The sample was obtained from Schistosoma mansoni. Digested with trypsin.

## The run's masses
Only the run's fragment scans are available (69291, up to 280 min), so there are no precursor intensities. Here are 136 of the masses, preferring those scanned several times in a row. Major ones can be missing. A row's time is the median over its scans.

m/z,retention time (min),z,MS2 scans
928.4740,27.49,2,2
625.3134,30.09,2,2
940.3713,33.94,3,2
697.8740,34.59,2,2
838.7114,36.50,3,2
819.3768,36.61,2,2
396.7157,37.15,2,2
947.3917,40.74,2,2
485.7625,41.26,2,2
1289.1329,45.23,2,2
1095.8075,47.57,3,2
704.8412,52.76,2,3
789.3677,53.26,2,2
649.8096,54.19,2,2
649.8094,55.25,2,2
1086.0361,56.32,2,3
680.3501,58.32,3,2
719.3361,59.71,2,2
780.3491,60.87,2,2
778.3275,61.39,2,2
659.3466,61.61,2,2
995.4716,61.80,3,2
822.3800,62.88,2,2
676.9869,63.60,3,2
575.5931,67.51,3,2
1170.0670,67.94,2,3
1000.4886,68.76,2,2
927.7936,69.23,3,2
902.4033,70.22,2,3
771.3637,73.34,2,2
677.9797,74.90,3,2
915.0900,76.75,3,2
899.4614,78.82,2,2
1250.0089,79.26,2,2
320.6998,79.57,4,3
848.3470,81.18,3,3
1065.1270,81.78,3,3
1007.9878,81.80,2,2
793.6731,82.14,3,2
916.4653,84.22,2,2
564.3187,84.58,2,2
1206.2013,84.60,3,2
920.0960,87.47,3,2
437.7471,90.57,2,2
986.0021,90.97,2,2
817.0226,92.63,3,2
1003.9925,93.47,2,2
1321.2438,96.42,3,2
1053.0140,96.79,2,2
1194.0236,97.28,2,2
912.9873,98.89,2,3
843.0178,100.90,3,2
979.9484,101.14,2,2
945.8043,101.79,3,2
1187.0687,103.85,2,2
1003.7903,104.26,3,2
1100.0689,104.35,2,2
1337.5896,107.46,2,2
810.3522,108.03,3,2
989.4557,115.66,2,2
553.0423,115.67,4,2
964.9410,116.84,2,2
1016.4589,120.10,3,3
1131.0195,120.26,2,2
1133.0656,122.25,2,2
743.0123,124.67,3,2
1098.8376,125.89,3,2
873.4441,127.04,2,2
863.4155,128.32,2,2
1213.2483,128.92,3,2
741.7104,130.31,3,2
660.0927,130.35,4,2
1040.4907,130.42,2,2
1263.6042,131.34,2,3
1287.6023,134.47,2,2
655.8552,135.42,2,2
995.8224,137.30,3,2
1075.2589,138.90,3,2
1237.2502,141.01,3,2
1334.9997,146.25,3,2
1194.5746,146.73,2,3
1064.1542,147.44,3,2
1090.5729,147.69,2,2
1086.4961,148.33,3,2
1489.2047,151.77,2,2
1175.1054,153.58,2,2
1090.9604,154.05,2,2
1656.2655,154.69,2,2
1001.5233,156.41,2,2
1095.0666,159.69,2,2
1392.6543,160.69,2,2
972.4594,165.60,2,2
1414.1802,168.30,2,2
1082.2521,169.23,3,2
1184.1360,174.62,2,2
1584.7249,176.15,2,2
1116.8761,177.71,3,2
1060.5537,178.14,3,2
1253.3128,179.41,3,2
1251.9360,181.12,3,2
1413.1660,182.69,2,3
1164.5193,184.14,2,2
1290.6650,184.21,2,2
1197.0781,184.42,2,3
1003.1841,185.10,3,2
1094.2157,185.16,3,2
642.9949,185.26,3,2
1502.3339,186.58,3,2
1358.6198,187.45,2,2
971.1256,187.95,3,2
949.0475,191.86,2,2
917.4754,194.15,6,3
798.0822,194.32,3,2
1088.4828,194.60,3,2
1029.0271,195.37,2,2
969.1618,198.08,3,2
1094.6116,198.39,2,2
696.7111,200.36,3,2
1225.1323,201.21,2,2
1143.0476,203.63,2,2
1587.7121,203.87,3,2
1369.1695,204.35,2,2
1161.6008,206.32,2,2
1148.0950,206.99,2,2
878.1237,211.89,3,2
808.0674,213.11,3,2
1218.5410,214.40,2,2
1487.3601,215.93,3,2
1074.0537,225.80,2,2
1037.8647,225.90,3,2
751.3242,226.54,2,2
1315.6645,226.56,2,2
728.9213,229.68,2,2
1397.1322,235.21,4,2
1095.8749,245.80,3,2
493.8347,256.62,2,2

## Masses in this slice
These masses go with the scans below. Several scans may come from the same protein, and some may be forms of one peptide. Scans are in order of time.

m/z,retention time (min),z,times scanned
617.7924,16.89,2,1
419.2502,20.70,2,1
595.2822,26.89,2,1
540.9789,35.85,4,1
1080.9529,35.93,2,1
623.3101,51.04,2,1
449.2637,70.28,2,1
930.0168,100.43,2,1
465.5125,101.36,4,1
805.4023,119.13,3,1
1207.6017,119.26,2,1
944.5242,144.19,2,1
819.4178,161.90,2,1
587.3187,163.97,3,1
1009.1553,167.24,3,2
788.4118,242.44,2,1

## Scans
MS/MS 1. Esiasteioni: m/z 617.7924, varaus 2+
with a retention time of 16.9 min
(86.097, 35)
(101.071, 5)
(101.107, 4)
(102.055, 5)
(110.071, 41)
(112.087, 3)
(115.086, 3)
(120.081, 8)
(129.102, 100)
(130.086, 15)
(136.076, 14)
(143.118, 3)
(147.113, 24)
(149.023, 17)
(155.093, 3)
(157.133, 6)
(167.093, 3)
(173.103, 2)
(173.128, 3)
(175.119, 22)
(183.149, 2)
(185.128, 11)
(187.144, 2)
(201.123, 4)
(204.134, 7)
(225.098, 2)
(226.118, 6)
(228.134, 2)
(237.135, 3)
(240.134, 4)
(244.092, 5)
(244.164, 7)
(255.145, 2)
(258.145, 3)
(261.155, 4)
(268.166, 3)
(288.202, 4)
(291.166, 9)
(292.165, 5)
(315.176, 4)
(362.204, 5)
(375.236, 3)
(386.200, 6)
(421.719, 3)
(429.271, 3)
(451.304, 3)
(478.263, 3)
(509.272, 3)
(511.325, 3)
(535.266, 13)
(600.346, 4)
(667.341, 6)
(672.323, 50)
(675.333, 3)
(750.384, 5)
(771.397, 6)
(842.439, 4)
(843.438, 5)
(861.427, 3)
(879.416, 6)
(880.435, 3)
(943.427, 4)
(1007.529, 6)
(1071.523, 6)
Assignment: YKEM[+15.9949]GTFASGK
Estimated confidence: near certain, 99%
Fragment assignments:
129.10 y1-H2O+
147.11 y1+
130.09 y1-NH3+
136.08 imm Y
291.17 y3+
120.08 imm F
204.13 y2+
667.34 y7+
1071.52 y10+
879.42 y9-CH4SO+
362.20 y4+
750.38 y8-CH4SO+
102.06 imm E
292.17 b2+
943.43 y9+
101.11 imm K
509.27 y5+

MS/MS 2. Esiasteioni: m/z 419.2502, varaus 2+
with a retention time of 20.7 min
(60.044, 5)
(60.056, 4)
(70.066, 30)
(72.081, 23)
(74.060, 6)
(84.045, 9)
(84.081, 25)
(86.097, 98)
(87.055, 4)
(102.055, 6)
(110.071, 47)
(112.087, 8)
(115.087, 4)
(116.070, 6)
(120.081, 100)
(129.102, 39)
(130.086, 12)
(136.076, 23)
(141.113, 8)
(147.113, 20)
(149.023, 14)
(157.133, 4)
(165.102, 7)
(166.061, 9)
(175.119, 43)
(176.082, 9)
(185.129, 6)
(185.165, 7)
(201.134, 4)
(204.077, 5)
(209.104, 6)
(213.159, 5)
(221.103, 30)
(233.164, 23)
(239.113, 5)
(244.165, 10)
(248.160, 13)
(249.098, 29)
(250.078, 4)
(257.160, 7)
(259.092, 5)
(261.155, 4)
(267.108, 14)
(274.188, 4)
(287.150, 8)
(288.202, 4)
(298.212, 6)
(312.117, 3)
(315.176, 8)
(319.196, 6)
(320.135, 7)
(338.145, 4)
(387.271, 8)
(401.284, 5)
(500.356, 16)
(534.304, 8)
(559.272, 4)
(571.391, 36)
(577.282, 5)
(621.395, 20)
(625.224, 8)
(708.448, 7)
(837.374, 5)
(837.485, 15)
Assignment: EHALLVR
Estimated confidence: near certain, 99%
Fragment assignments:
86.10 imm L/I
110.07 imm H
175.12 y1+
571.39 y5+
249.10 b2-H2O+
72.08 imm V
500.36 y4+
267.11 b2+
84.05 imm E-H2O
387.27 y3+
112.09 imm R-NH3
708.45 y6+
320.14 b3-H2O+
257.16 y2-NH3+
102.06 a1+
298.21 internal ALL
239.11 a2+
338.15 b3+
274.19 y2+

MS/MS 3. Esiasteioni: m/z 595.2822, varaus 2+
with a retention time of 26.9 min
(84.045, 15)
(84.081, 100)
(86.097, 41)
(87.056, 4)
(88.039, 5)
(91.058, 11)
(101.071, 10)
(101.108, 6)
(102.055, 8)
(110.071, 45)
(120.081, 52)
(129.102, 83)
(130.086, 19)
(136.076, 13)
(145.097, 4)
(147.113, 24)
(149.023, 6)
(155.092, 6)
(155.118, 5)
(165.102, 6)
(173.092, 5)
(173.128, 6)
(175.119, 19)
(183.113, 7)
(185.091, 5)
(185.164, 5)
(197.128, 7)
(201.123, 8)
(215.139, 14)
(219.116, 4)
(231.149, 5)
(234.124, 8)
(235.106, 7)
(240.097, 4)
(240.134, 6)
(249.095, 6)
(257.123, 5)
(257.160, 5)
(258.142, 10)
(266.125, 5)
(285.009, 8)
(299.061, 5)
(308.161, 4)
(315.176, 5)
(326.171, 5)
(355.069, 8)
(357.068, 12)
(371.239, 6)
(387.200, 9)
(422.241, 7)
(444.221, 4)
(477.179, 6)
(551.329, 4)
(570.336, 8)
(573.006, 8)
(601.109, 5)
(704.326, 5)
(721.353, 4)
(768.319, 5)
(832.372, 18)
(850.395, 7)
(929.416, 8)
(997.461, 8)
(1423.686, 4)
Assignment: KFETM[+15.9949]DFQK
Estimated confidence: very likely, 90%
Fragment assignments:
84.08 imm K-NH3
129.10 y1-H2O+
120.08 imm F
147.11 y1+
130.09 y1-NH3+
84.05 imm E-H2O
258.14 y2-NH3+
101.07 imm Q
387.20 b3-H2O+
997.46 y8-CH4SO+
102.06 imm E
422.24 y3+
850.40 y7-CH4SO+
101.11 a1+
768.32 b6+
257.16 y2-H2O+
88.04 imm D
704.33 b6-CH4SO+
721.35 y6-CH4SO+

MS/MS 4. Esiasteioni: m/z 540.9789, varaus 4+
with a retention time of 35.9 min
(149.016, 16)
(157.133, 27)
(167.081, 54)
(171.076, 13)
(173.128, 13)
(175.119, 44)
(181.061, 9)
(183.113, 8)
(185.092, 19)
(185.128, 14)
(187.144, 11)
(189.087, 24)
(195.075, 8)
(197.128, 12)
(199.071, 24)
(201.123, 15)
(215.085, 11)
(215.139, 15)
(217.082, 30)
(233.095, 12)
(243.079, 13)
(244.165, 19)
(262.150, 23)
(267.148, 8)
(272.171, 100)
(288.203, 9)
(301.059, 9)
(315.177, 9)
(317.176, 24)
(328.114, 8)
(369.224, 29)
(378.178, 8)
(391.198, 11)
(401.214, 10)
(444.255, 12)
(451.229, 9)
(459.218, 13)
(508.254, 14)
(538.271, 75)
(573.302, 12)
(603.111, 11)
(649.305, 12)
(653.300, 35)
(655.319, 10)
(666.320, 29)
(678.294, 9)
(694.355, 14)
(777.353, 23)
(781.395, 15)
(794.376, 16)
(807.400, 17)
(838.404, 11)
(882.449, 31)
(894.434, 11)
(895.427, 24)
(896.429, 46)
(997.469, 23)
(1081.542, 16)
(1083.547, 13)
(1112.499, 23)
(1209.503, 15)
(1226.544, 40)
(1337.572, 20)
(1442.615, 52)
Assignment: EMESELSENDDTKDHEPR
Estimated confidence: near certain, 99%
Fragment assignments:
272.17 y2+
538.27 y4+
1442.62 y12+
175.12 y1+
1226.54 y10+
653.30 y5+
882.45 y7+
217.08 internal ES
189.09 internal ES-CO
199.07 internal ES-H2O
1112.50 y9+
997.47 y8+
1337.57 y11-H2O+
781.40 y6+
201.12 internal LS
1209.50 y10-NH3+
173.13 internal LS-CO
243.08 b2-H2O+
233.10 a2+
391.20 y6++
401.21 y3+
678.29 y11++
183.11 internal LS-H2O

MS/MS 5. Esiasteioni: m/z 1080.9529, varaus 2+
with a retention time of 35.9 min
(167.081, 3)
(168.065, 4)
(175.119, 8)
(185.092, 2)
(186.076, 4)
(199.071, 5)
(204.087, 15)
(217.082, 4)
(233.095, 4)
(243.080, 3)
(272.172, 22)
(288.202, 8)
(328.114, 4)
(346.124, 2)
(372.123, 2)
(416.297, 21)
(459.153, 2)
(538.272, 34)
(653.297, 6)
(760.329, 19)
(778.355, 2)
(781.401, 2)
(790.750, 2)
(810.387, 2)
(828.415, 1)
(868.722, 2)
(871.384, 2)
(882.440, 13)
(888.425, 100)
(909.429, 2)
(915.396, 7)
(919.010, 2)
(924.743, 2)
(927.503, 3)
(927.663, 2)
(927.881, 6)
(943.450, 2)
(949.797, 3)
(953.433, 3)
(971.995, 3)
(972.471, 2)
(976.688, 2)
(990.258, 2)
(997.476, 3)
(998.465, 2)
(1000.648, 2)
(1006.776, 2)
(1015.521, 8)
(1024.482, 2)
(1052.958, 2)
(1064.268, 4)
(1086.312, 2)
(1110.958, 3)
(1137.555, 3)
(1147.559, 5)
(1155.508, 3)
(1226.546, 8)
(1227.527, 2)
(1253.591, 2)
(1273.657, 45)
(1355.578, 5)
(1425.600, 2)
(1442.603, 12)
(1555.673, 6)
Same neutral mass as scan 4, in a different charge state and at about the same time. Shared peaks include scan 4's y2+, y4+, y5+, y6+, y7+, y8+, y10+ and y12+.
Assignment: EMESELSENDDTKDHEPR
Estimated confidence: near certain, 99%
Fragment assignments:
538.27 y4+
272.17 y2+
882.44 y7+
1442.60 y12+
1226.55 y10+
175.12 y1+
653.30 y5+
1555.67 y13+
1355.58 y11+
233.10 a2+
328.11 internal ESE-H2O
997.48 y8+
243.08 b2-H2O+
1425.60 y12-NH3+
781.40 y6+
372.12 b3-H2O+
459.15 b4-H2O+
346.12 internal ESE
778.36 y13++

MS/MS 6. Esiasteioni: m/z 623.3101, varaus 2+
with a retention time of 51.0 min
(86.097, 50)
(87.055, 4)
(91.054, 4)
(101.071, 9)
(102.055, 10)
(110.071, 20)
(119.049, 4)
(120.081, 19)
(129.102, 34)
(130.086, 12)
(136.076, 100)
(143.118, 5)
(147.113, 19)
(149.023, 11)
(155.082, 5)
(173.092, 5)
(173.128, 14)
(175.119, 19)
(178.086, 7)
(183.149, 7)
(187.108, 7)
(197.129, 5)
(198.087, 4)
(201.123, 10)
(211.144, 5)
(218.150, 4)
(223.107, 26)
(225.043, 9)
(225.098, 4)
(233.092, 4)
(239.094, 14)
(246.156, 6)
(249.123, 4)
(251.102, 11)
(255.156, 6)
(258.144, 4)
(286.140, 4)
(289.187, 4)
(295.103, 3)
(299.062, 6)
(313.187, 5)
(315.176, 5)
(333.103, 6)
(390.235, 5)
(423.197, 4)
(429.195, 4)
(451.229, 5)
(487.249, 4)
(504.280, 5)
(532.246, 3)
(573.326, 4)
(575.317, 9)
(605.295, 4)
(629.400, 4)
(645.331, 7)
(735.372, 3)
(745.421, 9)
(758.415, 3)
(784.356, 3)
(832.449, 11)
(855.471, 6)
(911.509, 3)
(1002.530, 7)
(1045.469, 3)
Assignment: YSYSGIANTAAK
Estimated confidence: near certain, 99%
Fragment assignments:
136.08 imm Y
86.10 imm L/I
129.10 y1-H2O+
223.11 a2+
147.11 y1+
130.09 y1-NH3+
832.45 y9+
251.10 b2+
201.12 y2-NH3+
575.32 y6+
745.42 y8+
173.09 internal TA
504.28 y5+
390.24 y4+
155.08 internal TA-H2O
218.15 y2+
258.14 internal SGI
233.09 b2-H2O+
87.06 imm N
487.25 y5-NH3+
289.19 y3+

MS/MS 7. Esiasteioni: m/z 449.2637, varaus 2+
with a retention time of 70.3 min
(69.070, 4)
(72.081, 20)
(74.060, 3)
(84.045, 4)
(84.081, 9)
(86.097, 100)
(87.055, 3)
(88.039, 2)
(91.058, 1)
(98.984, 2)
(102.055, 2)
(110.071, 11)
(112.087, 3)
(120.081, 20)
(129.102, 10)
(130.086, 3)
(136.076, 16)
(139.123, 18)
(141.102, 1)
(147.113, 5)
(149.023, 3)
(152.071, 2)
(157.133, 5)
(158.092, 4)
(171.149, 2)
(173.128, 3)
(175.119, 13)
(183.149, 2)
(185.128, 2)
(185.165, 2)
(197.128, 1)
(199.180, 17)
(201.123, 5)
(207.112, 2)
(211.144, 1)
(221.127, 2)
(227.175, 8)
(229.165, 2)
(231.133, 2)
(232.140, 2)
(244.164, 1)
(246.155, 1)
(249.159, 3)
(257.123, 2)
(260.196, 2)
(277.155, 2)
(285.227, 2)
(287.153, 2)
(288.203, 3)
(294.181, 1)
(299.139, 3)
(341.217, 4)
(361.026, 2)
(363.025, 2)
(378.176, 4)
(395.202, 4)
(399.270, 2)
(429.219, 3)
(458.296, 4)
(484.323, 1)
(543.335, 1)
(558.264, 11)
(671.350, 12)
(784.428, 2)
Assignment: ILIYYGR
Estimated confidence: near certain, 99%
Fragment assignments:
86.10 imm L/I
199.18 a2+
136.08 imm Y
175.12 y1+
671.35 y5+
558.26 y4+
227.18 b2+
395.20 y3+
158.09 y1-NH3+
378.18 y3-NH3+
249.16 internal IY-CO
112.09 imm R-NH3
277.16 internal IY
232.14 y2+
784.43 y6+

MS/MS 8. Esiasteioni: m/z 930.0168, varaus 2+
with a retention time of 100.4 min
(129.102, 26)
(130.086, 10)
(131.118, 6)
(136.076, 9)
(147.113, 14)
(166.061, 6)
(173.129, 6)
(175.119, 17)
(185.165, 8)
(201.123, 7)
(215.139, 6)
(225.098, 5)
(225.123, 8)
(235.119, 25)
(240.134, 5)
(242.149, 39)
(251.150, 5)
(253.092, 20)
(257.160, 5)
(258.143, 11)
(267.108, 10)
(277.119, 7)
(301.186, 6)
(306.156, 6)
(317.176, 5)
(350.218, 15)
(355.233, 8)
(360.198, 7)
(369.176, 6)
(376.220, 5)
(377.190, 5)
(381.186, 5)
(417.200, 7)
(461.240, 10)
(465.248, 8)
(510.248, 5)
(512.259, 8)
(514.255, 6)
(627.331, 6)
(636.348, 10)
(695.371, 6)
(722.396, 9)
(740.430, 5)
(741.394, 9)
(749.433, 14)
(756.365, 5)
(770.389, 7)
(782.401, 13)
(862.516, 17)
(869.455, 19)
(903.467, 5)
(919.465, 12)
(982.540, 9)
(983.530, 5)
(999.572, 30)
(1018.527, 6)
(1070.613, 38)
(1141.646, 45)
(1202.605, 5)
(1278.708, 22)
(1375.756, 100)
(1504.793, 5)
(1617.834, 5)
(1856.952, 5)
Assignment: LQLEPHAAHLLYIANR
Estimated confidence: near certain, 99%
Fragment assignments:
1375.76 y12+
1141.65 y10+
242.15 b2+
1070.61 y9+
999.57 y8+
235.12 internal PH
1278.71 y11+
862.52 y7+
175.12 y1+
749.43 y6+
636.35 y5+
982.54 y8-NH3+
136.08 imm Y
225.12 b2-NH3+
355.23 b3+
417.20 internal HAAH
360.20 y3+
514.26 internal PHAAH
306.16 internal PHA
627.33 internal PHAAHL
251.15 internal HL
377.19 internal PHAA
1504.79 y13+

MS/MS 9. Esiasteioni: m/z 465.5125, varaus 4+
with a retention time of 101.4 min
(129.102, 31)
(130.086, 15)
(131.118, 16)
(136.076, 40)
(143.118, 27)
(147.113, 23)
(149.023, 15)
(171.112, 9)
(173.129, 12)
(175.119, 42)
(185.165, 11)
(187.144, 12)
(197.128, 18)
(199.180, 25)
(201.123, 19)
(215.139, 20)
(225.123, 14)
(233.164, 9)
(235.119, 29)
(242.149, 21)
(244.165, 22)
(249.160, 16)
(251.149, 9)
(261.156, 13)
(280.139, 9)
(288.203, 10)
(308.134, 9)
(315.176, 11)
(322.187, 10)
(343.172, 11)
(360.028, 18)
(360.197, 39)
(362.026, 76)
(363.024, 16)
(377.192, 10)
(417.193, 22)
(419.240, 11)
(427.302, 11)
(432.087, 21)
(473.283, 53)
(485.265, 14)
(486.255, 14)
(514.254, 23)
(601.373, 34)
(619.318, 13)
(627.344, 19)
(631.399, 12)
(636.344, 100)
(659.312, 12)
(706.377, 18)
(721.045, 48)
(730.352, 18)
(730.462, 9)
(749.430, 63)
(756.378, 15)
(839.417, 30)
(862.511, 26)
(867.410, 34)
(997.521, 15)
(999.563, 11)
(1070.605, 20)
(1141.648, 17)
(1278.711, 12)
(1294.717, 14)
The same neutral mass as scan 8, in a different charge state. Recurring here: scan 8's y3+, y5+, y6+, y7+, y8+, y9+, y10+ and y11+.
Assignment: LQLEPHAAHLLYIANR
Estimated confidence: near certain, 99%
Fragment assignments:
636.34 y5+
749.43 y6+
473.28 y4+
175.12 y1+
136.08 imm Y
360.20 y3+
862.51 y7+
514.25 internal PHAAH
242.15 b2+
1070.61 y9+
1141.65 y10+
997.52 b9+
225.12 b2-NH3+
619.32 y5-NH3+
1278.71 y11+
343.17 y3-NH3+
999.56 y8+
377.19 internal PHAA
322.19 internal AHL
280.14 internal HAA

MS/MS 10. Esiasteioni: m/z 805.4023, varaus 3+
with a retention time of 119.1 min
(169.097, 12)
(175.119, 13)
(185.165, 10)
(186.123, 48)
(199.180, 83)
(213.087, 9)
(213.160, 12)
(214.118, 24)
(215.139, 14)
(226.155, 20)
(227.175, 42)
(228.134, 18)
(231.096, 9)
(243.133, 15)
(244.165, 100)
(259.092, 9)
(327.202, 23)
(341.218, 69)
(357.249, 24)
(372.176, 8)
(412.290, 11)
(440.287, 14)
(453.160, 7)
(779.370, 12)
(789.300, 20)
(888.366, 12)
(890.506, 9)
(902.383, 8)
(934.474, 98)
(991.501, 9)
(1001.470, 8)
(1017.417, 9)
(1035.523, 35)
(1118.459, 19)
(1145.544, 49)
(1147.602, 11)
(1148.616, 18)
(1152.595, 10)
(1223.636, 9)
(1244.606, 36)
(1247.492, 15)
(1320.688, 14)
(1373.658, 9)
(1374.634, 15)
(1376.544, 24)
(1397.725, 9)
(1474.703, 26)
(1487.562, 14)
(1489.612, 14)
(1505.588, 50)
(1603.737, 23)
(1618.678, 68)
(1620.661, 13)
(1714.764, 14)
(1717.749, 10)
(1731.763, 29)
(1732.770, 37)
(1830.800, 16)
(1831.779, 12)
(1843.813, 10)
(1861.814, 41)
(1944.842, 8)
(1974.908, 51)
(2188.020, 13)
Assignment: LINVLEEETEVGSERDEDLPK
Estimated confidence: near certain, 99%
Fragment assignments:
244.17 y2+
199.18 a2+
341.22 b3+
1974.91 y17+
1145.54 y10+
186.12 internal NV-CO
227.18 b2+
1861.81 y16+
1732.77 y15+
1244.61 y11+
1474.70 y13+
357.25 y3+
214.12 internal NV
1603.74 y14+
327.20 internal INV
226.16 y2-H2O+
228.13 internal IN
243.13 internal LE
440.29 b4+
1714.76 y15-H2O+
215.14 internal LE-CO
2188.02 y19+
213.16 internal VL
412.29 a4+
1843.81 y16-H2O+
185.17 internal VL-CO
213.09 internal ET-H2O
231.10 internal ET
1373.66 y12+
259.09 internal EE
372.18 internal LEE

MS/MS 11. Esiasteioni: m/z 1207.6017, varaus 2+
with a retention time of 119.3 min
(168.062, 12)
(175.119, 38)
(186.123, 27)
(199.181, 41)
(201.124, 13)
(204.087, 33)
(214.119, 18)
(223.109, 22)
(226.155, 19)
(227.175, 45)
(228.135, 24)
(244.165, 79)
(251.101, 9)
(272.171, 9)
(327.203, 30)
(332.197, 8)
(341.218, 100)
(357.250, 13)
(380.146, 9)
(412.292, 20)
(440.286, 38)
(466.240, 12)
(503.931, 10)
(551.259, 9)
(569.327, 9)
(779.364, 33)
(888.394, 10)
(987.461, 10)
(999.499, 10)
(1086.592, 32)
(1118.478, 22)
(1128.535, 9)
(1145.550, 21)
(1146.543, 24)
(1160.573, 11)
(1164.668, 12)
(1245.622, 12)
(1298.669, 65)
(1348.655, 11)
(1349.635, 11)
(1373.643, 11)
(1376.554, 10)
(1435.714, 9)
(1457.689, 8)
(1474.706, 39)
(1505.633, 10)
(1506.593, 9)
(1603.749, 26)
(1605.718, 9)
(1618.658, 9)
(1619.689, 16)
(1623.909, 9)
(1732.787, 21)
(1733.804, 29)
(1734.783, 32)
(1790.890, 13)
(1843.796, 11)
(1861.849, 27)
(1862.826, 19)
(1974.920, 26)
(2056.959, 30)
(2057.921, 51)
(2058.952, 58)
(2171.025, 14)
Same neutral mass as scan 10, at another charge and at about the same time. The peaks in common include scan 10's y3+, y10+, y12+, y13+, y14+, y15+, y16+ and y17+.
Assignment: LINVLEEETEVGSERDEDLPK
Estimated confidence: near certain, 99%
Fragment assignments:
341.22 b3+
244.17 y2+
2057.92 b18+
227.18 b2+
199.18 a2+
1474.71 y13+
440.29 b4+
327.20 internal INV
2056.96 y18-NH3+
1733.80 y15+ isotope
1861.85 y16+
186.12 internal NV-CO
1974.92 y17+
1603.75 y14+
228.14 internal IN
1145.55 y10+
1732.79 y15+
412.29 a4+
226.16 y2-H2O+
214.12 internal NV
2171.03 b19+
357.25 y3+
1843.80 y16-H2O+
1373.64 y12+
1128.54 y10-NH3+
1457.69 y13-NH3+

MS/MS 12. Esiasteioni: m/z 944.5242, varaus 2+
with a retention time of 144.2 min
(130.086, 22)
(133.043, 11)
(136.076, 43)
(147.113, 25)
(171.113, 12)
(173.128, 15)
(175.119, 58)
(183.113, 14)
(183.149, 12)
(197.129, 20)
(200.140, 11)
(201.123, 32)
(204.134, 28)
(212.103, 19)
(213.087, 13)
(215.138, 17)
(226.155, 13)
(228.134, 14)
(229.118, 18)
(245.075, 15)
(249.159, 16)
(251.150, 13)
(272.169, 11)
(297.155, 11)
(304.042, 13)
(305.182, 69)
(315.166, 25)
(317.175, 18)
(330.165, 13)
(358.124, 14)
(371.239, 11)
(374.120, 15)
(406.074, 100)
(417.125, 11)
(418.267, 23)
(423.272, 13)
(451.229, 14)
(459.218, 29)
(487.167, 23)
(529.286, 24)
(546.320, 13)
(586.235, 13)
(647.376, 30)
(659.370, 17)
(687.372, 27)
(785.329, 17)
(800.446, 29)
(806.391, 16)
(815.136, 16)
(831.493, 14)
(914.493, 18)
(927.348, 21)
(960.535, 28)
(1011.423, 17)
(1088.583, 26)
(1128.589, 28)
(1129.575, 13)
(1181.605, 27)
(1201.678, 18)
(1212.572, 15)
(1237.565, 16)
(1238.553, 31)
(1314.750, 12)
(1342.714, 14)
Assignment: KTQSELLQEALTQITGK
Estimated confidence: near certain, 99%
Fragment assignments:
305.18 y3+
647.38 y6+
800.45 b7+
204.13 y2+
960.54 y9+
1128.59 b10+
687.37 b6+
1088.58 y10+
147.11 y1+
529.29 b9++
418.27 y4+
130.09 y1-NH3+
1201.68 y11+
659.37 a6+
1342.71 b12+
831.49 y8+
330.17 internal SEL
546.32 y5+
1314.75 y12+

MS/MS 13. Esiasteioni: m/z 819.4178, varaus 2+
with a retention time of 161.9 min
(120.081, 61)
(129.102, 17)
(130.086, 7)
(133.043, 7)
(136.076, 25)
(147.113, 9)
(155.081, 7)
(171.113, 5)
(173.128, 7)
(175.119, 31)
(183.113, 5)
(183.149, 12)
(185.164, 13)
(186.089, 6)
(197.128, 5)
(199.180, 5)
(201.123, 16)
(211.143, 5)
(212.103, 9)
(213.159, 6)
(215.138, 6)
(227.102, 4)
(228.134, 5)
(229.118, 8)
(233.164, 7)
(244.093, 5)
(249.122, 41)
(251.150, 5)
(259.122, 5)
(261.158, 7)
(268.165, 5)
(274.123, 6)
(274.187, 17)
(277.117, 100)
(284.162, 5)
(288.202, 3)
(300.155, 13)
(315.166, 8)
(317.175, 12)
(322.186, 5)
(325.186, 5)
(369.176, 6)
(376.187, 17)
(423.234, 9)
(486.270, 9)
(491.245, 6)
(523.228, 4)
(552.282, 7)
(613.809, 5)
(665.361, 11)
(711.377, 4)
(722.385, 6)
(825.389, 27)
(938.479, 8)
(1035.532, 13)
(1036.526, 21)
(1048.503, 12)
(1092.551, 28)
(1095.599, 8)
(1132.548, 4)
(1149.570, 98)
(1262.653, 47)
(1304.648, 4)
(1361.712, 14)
Assignment: FEVLGGPIC[+57.0215]LETFR
Estimated confidence: near certain, 99%
Fragment assignments:
277.12 b2+
1149.57 y10+
120.08 imm F
1262.65 y11+
249.12 a2+
175.12 y1+
1092.55 y9+
825.39 y6+
376.19 b3+
201.12 internal EV-CO
1361.71 y12+
1035.53 y8+
185.16 internal VL-CO
183.15 internal PI-CO
665.36 y5+
423.23 y3+
212.10 internal GGP
229.12 internal EV
938.48 y7+
552.28 y4+
133.04 imm C(cam)
155.08 internal GP
213.16 internal VL
274.12 internal IC[+57.0215]
268.17 internal GPI
228.13 internal LGG
171.11 internal LG
325.19 internal LGGP
322.19 y2+
211.14 internal PI
1132.55 y10-NH3+

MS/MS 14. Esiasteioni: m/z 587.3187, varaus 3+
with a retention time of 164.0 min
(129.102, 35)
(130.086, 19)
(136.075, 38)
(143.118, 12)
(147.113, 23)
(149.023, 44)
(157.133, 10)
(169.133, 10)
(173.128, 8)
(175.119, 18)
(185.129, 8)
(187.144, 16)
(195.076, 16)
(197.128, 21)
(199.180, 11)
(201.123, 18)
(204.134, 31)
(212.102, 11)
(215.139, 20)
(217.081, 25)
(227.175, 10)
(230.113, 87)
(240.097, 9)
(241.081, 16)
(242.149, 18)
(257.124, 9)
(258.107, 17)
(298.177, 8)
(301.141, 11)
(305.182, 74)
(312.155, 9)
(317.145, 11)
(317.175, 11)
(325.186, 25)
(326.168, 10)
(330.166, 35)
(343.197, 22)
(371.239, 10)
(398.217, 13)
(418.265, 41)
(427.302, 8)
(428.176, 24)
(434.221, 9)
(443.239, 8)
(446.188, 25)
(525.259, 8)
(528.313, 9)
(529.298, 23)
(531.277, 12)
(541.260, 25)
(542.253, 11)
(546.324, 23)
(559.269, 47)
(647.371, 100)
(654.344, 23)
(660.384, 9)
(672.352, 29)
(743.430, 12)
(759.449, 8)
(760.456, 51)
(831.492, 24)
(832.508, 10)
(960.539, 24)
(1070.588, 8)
Compared with scan 12, this peptide measures about 128.10 Da lighter. The peaks in common include that scan's y1+, y2+, y3+, y4+, y5+, y6+, y8+ and y9+. Shifted by that mass: that scan's b6+ to 559.27 (b5+ here), b7+ to 672.35 (b6+ here).
Assignment: TQSELLQEALTQITGK
Estimated confidence: near certain, 99%
Fragment assignments:
647.37 y6+
230.11 b2+
305.18 y3+
760.46 y7+
559.27 b5+
418.27 y4+
330.17 internal SEL
129.10 y1-H2O+
204.13 y2+
672.35 b6+
446.19 b4+
217.08 internal SE
325.19 internal LTQ-H2O
541.26 b5-H2O+
960.54 y9+
831.49 y8+
428.18 b4-H2O+
654.34 b6-H2O+
147.11 y1+
529.30 y5-NH3+
546.32 y5+
343.20 internal LTQ
197.13 internal LT-H2O
215.14 internal LT
130.09 y1-NH3+
201.12 y4-NH3++
242.15 internal LQ
258.11 internal QE
187.14 internal LT-CO
531.28 a5+
743.43 y7-NH3+
199.18 internal LL-CO
212.10 b2-H2O+
317.15 b3+
157.13 internal AL-CO
227.18 internal LL
312.16 internal SEL-H2O
528.31 y5-H2O+
240.10 internal QE-H2O
1070.59 y10-H2O+
185.13 internal AL

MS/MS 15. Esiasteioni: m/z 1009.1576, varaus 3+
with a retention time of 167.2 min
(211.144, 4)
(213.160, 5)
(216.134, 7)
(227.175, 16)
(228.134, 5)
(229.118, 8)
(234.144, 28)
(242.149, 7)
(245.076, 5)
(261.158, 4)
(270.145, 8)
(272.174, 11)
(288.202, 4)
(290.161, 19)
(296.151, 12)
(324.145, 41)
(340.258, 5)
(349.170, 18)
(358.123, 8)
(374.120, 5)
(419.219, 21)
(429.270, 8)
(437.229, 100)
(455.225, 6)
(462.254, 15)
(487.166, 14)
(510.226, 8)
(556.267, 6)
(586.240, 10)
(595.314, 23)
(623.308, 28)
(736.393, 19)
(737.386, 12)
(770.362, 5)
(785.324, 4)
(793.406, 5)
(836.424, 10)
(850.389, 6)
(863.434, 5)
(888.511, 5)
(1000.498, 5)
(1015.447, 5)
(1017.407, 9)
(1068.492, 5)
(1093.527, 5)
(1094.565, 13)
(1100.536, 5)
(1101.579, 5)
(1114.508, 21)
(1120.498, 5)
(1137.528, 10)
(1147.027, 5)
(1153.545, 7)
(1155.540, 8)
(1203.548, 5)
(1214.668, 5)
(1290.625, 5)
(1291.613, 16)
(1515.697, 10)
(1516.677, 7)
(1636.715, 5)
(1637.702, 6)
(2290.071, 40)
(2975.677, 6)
Assignment: LWHWIPATGQTVDETHSC[+57.0215]IMSIIDSK
Estimated confidence: very likely, 90%
Fragment assignments:
437.23 b3+
324.15 internal WH
2290.07 y21+
623.31 b4+
234.14 y2+
595.31 a4+
419.22 b3-H2O+
736.39 b5+
349.17 y3+
227.18 internal II
462.25 y4+
296.15 internal WH-CO
272.17 a2+
270.15 internal PAT
229.12 internal ID
510.23 internal WHW
216.13 y2-H2O+
1153.55 y10+
455.23 internal PATGQ
793.41 y7+
245.08 internal DE
1290.63 y11+
211.14 internal IP

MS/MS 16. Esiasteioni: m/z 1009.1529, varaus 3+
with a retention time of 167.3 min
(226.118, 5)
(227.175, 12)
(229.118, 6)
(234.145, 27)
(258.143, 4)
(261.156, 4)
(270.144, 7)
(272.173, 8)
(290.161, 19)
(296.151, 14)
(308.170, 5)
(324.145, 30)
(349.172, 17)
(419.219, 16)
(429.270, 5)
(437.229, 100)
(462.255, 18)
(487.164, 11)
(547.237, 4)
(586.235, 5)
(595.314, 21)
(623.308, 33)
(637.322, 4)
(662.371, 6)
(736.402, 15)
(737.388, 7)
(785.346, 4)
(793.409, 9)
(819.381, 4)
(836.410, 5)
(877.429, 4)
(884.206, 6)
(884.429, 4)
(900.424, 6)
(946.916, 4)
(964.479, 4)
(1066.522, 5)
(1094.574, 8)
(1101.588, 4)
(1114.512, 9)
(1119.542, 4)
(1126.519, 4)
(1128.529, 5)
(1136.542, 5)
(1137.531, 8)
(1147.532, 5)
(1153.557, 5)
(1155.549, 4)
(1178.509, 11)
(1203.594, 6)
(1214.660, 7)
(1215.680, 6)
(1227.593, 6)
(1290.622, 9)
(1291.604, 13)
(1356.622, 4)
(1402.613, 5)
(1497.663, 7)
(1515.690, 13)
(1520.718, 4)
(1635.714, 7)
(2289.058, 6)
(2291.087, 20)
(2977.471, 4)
The same precursor as scan 15 and at about the same time. Shared peaks include that scan's b4+, b5+, y2+, y3+, y4+, y7+, y10+ and y11+.
Assignment: LWHWIPATGQTVDETHSC[+57.0215]IMSIIDSK
Estimated confidence: near certain, 99%
Fragment assignments:
437.23 b3+
623.31 b4+
324.15 internal WH
234.15 y2+
595.31 a4+
462.26 y4+
349.17 y3+
419.22 b3-H2O+
736.40 b5+
296.15 internal WH-CO
227.18 internal II
793.41 y7+
1290.62 y11+
272.17 a2+
270.14 internal PAT
1635.71 y14+
229.12 internal ID
662.37 y6+
1066.52 y9+
1153.56 y10+
1136.54 y10-NH3+
1520.72 y13+
637.32 b11-H2O++

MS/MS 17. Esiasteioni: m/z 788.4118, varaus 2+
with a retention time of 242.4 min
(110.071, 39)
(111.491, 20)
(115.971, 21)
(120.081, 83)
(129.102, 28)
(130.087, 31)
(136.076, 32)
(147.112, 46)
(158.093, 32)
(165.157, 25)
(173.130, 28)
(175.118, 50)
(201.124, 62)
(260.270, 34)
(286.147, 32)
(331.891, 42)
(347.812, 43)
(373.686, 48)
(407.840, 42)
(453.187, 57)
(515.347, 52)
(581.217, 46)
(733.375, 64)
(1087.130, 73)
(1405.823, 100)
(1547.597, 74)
Assignment: no reliable match

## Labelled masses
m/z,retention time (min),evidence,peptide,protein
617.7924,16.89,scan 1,YKEM[+15.9949]GTFASGK,Tr-type G domain-containing protein (G4V5Z8)
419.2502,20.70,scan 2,EHALLVR,Tr-type G domain-containing protein (G4V5Z8)
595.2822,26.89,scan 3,KFETM[+15.9949]DFQK,dTMP kinase (C4PXA6)
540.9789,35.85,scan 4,EMESELSENDDTKDHEPR,dTMP kinase (C4PXA6)
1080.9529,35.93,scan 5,EMESELSENDDTKDHEPR,dTMP kinase (C4PXA6)
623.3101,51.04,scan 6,YSYSGIANTAAK,dTMP kinase (C4PXA6)
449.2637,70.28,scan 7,ILIYYGR,dTMP kinase (C4PXA6)
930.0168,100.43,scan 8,LQLEPHAAHLLYIANR,dTMP kinase (C4PXA6)
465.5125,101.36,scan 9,LQLEPHAAHLLYIANR,dTMP kinase (C4PXA6)
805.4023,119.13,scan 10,LINVLEEETEVGSERDEDLPK,Tr-type G domain-containing protein (G4V5Z8)
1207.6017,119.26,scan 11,LINVLEEETEVGSERDEDLPK,Tr-type G domain-containing protein (G4V5Z8)
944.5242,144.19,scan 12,KTQSELLQEALTQITGK,dTMP kinase (C4PXA6)
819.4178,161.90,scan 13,FEVLGGPIC[+57.0215]LETFR,Tr-type G domain-containing protein (G4V5Z8)
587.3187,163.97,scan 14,TQSELLQEALTQITGK,dTMP kinase (C4PXA6)
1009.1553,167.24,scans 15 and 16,LWHWIPATGQTVDETHSC[+57.0215]IMSIIDSK,dTMP kinase (C4PXA6)
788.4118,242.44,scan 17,unassigned,-

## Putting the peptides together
- Scans 1, 2, 10, 11 and 13: 4 peptides of Tr-type G domain-containing protein (G4V5Z8). These scans cover residues 57-77, 216-222, 326-336 and 473-486 of its 517 residues.
- Scans 3, 4, 5, 6, 7, 8, 9, 12, 14, 15 and 16: 8 peptides of dTMP kinase (C4PXA6). These scans cover residues 22-38, 64-79, 101-112, 158-166, 168-174 and 178-221 of its 222 residues.